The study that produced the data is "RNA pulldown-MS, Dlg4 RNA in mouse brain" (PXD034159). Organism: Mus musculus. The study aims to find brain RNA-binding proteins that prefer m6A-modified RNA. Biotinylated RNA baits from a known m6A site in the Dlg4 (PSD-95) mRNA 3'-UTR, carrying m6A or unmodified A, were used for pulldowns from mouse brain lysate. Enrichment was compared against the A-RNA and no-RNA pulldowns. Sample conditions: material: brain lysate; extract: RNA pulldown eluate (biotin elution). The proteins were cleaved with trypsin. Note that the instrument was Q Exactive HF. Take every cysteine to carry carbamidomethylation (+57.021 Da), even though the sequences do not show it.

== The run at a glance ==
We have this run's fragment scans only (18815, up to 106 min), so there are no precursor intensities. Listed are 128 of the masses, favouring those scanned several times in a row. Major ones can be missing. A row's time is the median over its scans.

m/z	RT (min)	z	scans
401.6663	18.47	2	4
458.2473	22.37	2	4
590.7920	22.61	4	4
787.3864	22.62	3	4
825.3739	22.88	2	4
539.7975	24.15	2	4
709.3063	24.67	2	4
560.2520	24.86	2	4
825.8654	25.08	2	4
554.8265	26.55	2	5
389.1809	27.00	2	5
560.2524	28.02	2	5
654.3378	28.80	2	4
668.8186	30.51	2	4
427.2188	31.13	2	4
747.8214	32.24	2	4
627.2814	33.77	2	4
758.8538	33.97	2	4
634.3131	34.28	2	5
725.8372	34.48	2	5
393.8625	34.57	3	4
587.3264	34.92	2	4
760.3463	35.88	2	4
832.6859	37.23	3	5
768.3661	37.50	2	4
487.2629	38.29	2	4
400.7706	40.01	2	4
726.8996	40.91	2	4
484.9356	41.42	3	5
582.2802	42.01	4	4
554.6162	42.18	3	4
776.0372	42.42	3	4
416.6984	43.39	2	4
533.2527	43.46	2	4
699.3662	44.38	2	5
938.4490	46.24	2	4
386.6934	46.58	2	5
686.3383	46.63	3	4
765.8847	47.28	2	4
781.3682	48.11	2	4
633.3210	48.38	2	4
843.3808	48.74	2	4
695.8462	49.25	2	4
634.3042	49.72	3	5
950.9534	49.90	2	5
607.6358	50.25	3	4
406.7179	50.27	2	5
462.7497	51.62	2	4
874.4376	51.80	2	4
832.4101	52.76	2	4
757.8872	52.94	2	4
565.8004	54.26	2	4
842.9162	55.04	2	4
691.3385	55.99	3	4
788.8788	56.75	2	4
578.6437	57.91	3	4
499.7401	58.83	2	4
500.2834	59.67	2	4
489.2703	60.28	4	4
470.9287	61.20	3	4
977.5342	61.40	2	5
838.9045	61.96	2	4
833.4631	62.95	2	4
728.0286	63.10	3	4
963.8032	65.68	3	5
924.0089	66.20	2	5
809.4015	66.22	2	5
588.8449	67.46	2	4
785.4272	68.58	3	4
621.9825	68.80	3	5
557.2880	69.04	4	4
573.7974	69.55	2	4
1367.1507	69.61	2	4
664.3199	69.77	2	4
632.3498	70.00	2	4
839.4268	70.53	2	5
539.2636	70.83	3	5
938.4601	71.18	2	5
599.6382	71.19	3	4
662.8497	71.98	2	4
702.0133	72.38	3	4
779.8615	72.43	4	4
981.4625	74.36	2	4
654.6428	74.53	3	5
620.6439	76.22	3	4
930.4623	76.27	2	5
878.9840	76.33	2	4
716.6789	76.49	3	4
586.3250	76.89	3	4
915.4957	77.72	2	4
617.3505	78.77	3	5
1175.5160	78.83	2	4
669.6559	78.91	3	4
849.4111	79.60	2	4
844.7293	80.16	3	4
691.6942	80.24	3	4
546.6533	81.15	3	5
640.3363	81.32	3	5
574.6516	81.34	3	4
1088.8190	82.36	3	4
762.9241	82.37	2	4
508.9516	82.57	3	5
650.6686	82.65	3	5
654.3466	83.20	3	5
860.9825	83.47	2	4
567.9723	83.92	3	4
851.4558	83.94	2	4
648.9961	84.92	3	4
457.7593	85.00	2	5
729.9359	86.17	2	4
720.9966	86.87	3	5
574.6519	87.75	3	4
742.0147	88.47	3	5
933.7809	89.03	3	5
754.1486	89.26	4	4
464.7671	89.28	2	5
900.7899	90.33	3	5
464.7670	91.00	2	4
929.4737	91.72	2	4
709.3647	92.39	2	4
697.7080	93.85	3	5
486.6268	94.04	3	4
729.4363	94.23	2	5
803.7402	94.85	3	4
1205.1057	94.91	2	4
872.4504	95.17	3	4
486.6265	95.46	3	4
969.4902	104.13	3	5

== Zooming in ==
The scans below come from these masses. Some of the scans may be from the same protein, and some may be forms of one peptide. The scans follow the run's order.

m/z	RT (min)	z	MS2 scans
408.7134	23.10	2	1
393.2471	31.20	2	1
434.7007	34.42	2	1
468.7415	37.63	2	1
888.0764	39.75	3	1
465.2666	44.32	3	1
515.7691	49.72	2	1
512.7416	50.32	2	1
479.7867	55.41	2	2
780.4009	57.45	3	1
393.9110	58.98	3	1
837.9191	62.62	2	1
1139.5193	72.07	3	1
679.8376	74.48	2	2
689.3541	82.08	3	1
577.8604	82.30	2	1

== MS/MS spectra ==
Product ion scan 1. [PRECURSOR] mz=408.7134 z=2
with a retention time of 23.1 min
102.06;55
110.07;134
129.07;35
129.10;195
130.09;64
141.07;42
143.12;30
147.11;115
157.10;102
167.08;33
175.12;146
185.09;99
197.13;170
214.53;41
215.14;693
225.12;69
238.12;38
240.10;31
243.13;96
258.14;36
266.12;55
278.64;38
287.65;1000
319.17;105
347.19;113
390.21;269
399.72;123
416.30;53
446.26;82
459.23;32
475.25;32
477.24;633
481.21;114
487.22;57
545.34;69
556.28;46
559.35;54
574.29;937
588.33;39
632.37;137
Peak annotations: {"y1": 175.12, "y3": 319.17, "y4": 390.21, "y5": 477.24, "y6": 574.29, "y6(2+)": 287.65, "b2": 243.13, "y5-H2O": 459.23, "y6-H2O": 556.28, "y6-H2O(2+)": 278.64, "b2-H2O": 225.12, "a1": 102.06, "a2": 215.14, "internal-AG": 129.07, "internal-PS-CO": 157.10, "internal-PS-H2O": 167.08, "internal-PS": 185.09}
Best candidate: ELPSAGSR
Estimated confidence: 99%

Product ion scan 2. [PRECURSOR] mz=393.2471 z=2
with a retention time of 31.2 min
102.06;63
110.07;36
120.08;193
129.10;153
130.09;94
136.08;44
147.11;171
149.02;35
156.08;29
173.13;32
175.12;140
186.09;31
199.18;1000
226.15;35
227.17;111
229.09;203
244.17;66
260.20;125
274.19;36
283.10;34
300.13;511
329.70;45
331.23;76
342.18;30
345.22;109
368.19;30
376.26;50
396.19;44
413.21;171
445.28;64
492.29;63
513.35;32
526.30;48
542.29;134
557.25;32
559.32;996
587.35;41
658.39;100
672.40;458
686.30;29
Peak annotations: {"y1": 147.11, "y2": 260.20, "y3": 331.23, "y4": 445.28, "y5": 559.32, "y6": 672.40, "b2": 227.17, "b5": 526.30, "y1-H2O": 129.10, "y1-NH3": 130.09, "y5-NH3": 542.29, "a2": 199.18, "internal-NA": 186.09, "internal-NN": 229.09, "internal-NNA": 300.13, "internal-INN": 342.18, "internal-INNA": 413.21}
Best candidate: LINNAIK
Estimated confidence: 99%

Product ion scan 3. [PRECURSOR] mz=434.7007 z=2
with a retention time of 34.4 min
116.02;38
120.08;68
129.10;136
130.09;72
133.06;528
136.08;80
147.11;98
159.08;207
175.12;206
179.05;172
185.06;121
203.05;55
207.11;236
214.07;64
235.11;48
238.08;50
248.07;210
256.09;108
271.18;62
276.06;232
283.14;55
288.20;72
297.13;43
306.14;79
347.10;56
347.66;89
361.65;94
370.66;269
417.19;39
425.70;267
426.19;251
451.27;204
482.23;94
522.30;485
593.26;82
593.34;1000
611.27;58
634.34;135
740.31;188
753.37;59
Peak annotations: {"y1": 175.12, "y2": 288.20, "y4": 522.30, "y5": 593.34, "y6": 753.37, "b2": 276.06, "b3": 347.10, "y2-NH3": 271.18, "a2": 248.07, "internal-AS": 159.08, "internal-SF-CO": 207.11, "internal-SF": 235.11, "internal-ASF": 306.14, "F immonium": 120.08}
Best candidate: DCASFIR
Estimated confidence: 99%

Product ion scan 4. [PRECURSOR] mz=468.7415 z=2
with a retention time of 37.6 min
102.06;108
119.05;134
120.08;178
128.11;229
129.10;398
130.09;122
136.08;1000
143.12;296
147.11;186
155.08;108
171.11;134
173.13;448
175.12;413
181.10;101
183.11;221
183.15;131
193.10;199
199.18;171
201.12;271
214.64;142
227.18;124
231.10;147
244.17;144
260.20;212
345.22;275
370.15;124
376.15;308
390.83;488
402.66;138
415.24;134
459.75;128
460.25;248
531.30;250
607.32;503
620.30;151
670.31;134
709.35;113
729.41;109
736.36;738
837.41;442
Peak annotations: {"y1": 175.12, "y3": 345.22, "y4": 460.25, "y5": 607.32, "y6": 736.36, "y7": 837.41, "b2": 201.12, "b2-H2O": 183.11, "a2": 173.13, "E immonium": 102.06, "F immonium": 120.08}
Best candidate: VTEFDAVR
Estimated confidence: 99%

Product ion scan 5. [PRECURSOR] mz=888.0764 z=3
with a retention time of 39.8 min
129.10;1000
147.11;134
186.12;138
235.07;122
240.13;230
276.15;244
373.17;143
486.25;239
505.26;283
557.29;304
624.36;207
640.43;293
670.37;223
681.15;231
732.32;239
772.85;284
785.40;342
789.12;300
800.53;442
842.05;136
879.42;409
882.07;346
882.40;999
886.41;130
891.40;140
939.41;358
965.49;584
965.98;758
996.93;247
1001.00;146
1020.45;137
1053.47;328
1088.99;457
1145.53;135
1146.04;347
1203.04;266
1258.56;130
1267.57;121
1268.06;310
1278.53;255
Peak annotations: no assignments
Best candidate: unidentified

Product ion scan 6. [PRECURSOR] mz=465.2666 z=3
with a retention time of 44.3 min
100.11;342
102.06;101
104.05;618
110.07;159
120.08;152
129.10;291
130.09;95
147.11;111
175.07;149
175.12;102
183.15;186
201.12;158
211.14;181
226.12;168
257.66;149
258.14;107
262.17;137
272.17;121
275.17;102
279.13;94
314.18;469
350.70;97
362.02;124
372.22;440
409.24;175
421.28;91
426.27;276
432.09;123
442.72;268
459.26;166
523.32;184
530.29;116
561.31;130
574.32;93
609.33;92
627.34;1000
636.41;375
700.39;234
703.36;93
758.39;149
Peak annotations: {"y1": 147.11, "y2": 275.17, "y3": 372.22, "y4": 459.26, "y5": 530.29, "y6": 627.34, "y6(2+)": 314.18, "y7": 758.39, "b4": 426.27, "b5": 523.32, "b5(2+)": 262.17, "b6": 636.41, "y1-H2O": 129.10, "y1-NH3": 130.09, "y2-NH3": 258.14, "y6-H2O": 609.33, "b4-NH3": 409.24, "internal-PI-CO": 183.15, "internal-PI": 211.14, "internal-PQ": 226.12, "internal-PIPI": 421.28, "M immonium": 104.05}
Best candidate: SKPIPIMPASPQK
Estimated confidence: 99%

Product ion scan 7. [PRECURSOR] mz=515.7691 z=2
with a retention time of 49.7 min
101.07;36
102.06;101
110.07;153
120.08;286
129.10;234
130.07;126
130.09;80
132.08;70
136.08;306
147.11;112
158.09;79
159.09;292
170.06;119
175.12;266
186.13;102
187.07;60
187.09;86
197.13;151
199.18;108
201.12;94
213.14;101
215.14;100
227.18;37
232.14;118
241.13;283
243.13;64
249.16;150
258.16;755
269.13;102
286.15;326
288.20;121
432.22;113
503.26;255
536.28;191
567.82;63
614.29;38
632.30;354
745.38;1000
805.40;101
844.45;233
Peak annotations: {"y1": 175.12, "y2": 232.14, "y4": 432.22, "y5": 503.26, "y6": 632.30, "y7": 745.38, "y8": 844.45, "b2": 286.15, "y1-NH3": 158.09, "y6-H2O": 614.29, "a2": 258.16, "internal-EG": 187.07, "internal-IE-CO": 215.14, "internal-IE": 243.13, "E immonium": 102.06, "W immonium": 159.09}
Best candidate: WVIEAAEGR
Estimated confidence: 99%

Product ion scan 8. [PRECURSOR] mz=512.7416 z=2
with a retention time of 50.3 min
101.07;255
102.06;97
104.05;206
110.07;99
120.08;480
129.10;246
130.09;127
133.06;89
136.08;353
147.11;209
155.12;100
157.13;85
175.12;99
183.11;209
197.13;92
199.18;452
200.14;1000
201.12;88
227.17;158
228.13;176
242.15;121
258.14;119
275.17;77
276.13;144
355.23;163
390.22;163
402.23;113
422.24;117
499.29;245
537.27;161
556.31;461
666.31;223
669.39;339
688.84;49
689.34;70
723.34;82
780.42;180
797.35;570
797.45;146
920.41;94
Peak annotations: {"y1": 147.11, "y2": 275.17, "y3": 422.24, "y4": 537.27, "y5": 666.31, "y6": 797.35, "b2": 228.13, "y1-H2O": 129.10, "y1-NH3": 130.09, "y2-NH3": 258.14, "a2": 200.14, "internal-FQ": 276.13, "Q immonium": 101.07, "E immonium": 102.06, "M immonium": 104.05, "F immonium": 120.08}
Best candidate: NLMEDFQK
Estimated confidence: 99%

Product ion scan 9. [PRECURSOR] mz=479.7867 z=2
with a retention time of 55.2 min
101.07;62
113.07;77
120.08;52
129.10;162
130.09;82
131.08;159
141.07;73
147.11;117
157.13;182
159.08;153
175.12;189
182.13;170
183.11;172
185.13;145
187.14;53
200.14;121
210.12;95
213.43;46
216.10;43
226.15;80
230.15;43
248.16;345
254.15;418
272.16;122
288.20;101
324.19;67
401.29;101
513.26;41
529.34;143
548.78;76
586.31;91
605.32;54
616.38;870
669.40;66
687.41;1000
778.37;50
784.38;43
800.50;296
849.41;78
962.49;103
Peak annotations: {"y1": 175.12, "y2": 288.20, "y3": 401.29, "y4": 529.34, "y5": 616.38, "y6": 687.41, "y7": 800.50, "b2": 159.08, "b3": 272.16, "y6-H2O": 669.40, "b2-H2O": 141.07, "b3-H2O": 254.15, "a2": 131.08, "internal-LA-CO": 157.13, "internal-LA": 185.13, "internal-SQ": 216.10, "Q immonium": 101.07}
Best candidate: GTLASQLLR
Estimated confidence: 99%

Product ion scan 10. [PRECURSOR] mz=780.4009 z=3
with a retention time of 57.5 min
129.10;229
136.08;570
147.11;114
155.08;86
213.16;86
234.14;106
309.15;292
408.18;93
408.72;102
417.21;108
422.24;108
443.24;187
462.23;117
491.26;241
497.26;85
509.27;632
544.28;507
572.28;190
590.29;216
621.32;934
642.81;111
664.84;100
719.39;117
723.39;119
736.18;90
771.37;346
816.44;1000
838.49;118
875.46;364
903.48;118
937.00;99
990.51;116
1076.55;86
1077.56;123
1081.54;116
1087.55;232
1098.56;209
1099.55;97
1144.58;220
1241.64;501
Peak annotations: {"y1": 147.11, "y2": 234.14, "y7": 719.39, "y8": 816.44, "y8(2+)": 408.72, "y9": 903.48, "y10": 990.51, "y11": 1087.55, "y11(2+)": 544.28, "y12": 1144.58, "y13": 1241.64, "y13(2+)": 621.32, "y14(2+)": 664.84, "y18(2+)": 875.46, "b4": 462.23, "b5": 590.29, "b10": 1098.56, "y1-H2O": 129.10, "y9-H2O(2+)": 443.24, "b5-H2O": 572.28, "internal-PG": 155.08, "internal-PPN": 309.15, "internal-PPNL": 422.24, "internal-PPNLS": 509.27, "Y immonium": 136.08}
Best candidate: QLGYQPPNLSPGPSSPPTVSTSK
Estimated confidence: 99%

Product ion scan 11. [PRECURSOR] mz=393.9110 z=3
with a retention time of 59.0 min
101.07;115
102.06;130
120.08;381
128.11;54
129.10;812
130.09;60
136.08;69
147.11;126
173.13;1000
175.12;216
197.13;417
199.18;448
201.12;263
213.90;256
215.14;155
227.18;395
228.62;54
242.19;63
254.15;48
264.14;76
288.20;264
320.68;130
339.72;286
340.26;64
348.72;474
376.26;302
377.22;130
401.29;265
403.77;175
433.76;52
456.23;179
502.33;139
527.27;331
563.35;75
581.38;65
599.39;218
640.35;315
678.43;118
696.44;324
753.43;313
Peak annotations: {"y1": 175.12, "y4": 456.23, "y4(2+)": 228.62, "y5": 527.27, "y5(2+)": 264.14, "y6": 640.35, "y6(2+)": 320.68, "y7": 753.43, "y7(2+)": 377.22, "y8(2+)": 433.76, "b2": 201.12, "a2": 173.13, "internal-ILL": 340.26}
Best candidate: TVILLLAHGSR
Estimated confidence: 99%

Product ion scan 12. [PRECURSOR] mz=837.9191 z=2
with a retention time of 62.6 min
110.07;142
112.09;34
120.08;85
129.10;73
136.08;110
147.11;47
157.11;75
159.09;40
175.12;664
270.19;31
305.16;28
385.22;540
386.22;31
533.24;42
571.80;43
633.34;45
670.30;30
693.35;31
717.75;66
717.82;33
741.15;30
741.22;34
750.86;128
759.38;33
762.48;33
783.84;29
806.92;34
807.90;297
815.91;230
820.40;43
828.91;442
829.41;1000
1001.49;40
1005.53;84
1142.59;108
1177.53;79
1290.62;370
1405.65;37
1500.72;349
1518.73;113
Peak annotations: {"y1": 175.12, "y4": 533.24, "y5": 670.30, "y10": 1177.53, "y11": 1290.62, "y12": 1405.65, "y13": 1518.73, "b2": 270.19, "b3": 385.22, "b9": 1005.53, "b10": 1142.59, "b10(2+)": 571.80, "b12(2+)": 693.35, "b13": 1500.72, "b13(2+)": 750.86, "y1-H2O": 157.11, "p-H2O(2+)": 828.91, "p-NH3(2+)": 829.41, "H immonium": 110.07, "R-NH3 immonium": 112.09, "F immonium": 120.08, "W immonium": 159.09}
Best candidate: RLDLTTSAFHWGDR
Estimated confidence: 99%

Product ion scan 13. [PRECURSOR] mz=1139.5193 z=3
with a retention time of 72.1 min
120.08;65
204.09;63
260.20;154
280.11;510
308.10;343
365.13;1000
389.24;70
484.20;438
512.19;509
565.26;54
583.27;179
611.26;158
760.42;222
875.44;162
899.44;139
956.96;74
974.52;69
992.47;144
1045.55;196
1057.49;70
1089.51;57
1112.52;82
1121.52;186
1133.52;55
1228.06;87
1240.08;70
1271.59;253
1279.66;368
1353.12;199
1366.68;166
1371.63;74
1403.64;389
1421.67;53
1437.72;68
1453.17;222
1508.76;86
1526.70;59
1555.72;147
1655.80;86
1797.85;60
Peak annotations: {"y2": 260.20, "y3": 389.24, "y7": 760.42, "y8": 875.44, "y9": 974.52, "y10": 1045.55, "y12": 1279.66, "y13": 1366.68, "y14": 1437.72, "y15": 1508.76, "y16": 1655.80, "y18(2+)": 899.44, "y19(2+)": 956.96, "y20(2+)": 992.47, "y22(2+)": 1121.52, "y24(2+)": 1228.06, "y25(2+)": 1271.59, "y26(2+)": 1353.12, "y27(2+)": 1403.64, "y28(2+)": 1453.17, "y29(2+)": 1526.70, "b2": 308.10, "b3": 365.13, "b4": 512.19, "b5": 611.26, "y22-CH4SO(2+)": 1089.51, "y22-H2O(2+)": 1112.52, "a2": 280.11, "a4": 484.20, "a5": 583.27, "p-H2O(3+)": 1133.52, "F immonium": 120.08}
Best candidate: CFGFVTYSNVEEADAAM[Oxidation]AASPHAVDGNTVELK
Estimated confidence: 99%

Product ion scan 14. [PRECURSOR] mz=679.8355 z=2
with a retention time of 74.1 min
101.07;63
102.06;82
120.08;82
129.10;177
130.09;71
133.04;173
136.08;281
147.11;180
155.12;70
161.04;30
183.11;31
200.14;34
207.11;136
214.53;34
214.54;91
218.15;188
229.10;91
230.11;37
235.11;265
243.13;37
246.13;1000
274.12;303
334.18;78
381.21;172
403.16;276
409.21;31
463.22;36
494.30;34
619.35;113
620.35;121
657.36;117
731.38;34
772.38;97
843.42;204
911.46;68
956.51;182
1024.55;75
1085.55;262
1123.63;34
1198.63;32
Peak annotations: {"y1": 147.11, "y2": 218.15, "y3": 381.21, "y4": 494.30, "y5": 657.36, "y6": 772.38, "y7": 843.42, "y8": 956.51, "y9": 1085.55, "y10": 1198.63, "b2": 274.12, "b3": 403.16, "y1-H2O": 129.10, "y1-NH3": 130.09, "y2-H2O": 200.14, "a1": 133.04, "a2": 246.13, "internal-YA-CO": 207.11, "internal-YA": 235.11, "internal-LE": 243.13, "internal-LADY": 463.22, "E immonium": 102.06, "Y immonium": 136.08}
Best candidate: CLELADYLYAK
Estimated confidence: 99%

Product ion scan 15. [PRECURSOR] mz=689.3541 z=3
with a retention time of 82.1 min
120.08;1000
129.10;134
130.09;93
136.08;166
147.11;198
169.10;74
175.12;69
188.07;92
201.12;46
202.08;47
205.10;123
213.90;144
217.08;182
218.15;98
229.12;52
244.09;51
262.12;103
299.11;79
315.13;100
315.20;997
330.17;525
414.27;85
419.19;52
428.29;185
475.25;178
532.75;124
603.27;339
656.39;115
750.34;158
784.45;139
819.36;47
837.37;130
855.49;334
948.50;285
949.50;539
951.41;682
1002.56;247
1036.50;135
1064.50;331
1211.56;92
Peak annotations: {"y1": 147.11, "y2": 218.15, "y3": 315.20, "y4": 428.29, "y6": 656.39, "y7": 784.45, "y8": 855.49, "y9": 1002.56, "b5": 603.27, "b6": 750.34, "b7": 837.37, "b7(2+)": 419.19, "b8": 951.41, "b9": 1064.50, "b9(2+)": 532.75, "b10": 1211.56, "y1-H2O": 129.10, "y1-NH3": 130.09, "y2-NH3": 201.12, "b7-H2O": 819.36, "a9": 1036.50, "internal-PA": 169.10, "internal-SN": 202.08, "internal-TD": 217.08, "internal-DL": 229.12, "internal-QD": 244.09, "internal-AQD": 315.13, "F immonium": 120.08}
Best candidate: RTETDFSNLFAQDLLPAK
Estimated confidence: 99%

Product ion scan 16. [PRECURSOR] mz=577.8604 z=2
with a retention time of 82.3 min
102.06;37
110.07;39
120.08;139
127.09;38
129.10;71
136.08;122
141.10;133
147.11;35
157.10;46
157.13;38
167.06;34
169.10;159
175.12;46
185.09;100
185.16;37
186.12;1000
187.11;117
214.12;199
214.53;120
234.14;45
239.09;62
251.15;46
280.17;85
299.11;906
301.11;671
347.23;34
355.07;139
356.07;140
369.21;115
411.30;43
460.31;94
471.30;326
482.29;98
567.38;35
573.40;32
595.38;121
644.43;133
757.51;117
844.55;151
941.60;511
Peak annotations: {"y1": 147.11, "y2": 234.14, "y3": 347.23, "y4": 460.31, "y5": 573.40, "y6": 644.43, "y7": 757.51, "y8": 844.55, "y9": 941.60, "y9(2+)": 471.30, "b2": 214.12, "y1-H2O": 129.10, "a2": 186.12, "internal-PS-CO": 157.10, "internal-PS": 185.09, "internal-PSLA": 369.21, "internal-LAIL": 411.30, "internal-PSLAI": 482.29, "internal-PSLAIL": 595.38}
Best candidate: NVPSLAILLSK
Estimated confidence: 99%

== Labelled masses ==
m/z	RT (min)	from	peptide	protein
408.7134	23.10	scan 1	ELPSAGSR	Dnm1l
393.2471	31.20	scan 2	LINNAIK	Ap2a1 (or a close relative)
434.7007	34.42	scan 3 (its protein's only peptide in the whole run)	DCASFIR	Gcnt1 (rests on one peptide)
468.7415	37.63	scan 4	VTEFDAVR	Vps45
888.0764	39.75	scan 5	unknown	-
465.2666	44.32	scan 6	SKPIPIMPASPQK	Dnm1l
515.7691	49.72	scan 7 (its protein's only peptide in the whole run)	WVIEAAEGR	Sez6l2 (rests on one peptide)
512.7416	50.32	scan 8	NLMEDFQK	Vps45
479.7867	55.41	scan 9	GTLASQLLR	Fam98c
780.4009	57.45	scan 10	QLGYQPPNLSPGPSSPPTVSTSK	Rpp25
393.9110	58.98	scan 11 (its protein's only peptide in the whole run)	TVILLLAHGSR	Agap1 (rests on one peptide)
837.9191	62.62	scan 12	RLDLTTSAFHWGDR	Fam98c
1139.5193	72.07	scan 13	CFGFVTYSNVEEADAAM[Oxidation]AASPHAVDGNTVELK	Hnrnpa0
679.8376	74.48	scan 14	CLELADYLYAK	Gad1
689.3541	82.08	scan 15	RTETDFSNLFAQDLLPAK	Gad1
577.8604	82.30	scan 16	NVPSLAILLSK	Rpp25

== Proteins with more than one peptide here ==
- Scans 1 and 6: 2 peptides of Dynamin-1-like protein (Dnm1l, Q8K1M6). These scans cover residues 523-530 and 607-619 of its 736 residues.
- Scans 4 and 8: 2 peptides of Vacuolar protein sorting-associated protein 45 (Vps45, P97390). These scans cover residues 289-296 and 379-386 of its 570 residues.
- Scans 9 and 12: 2 peptides of Family with sequence similarity 98, member C (Fam98c, E9PYD1). These scans cover residues 163-171 and 226-239 of its 344 residues.
- Scans 10 and 16: 2 peptides of Ribonuclease P protein subunit p25 (Rpp25, Q91WE3). These scans cover residues 131-141 and 148-170 of its 199 residues.
- Scans 14 and 15: 2 peptides of Glutamate decarboxylase 1 (Gad1, P48318). These scans cover residues 89-106 and 482-492 of its 593 residues.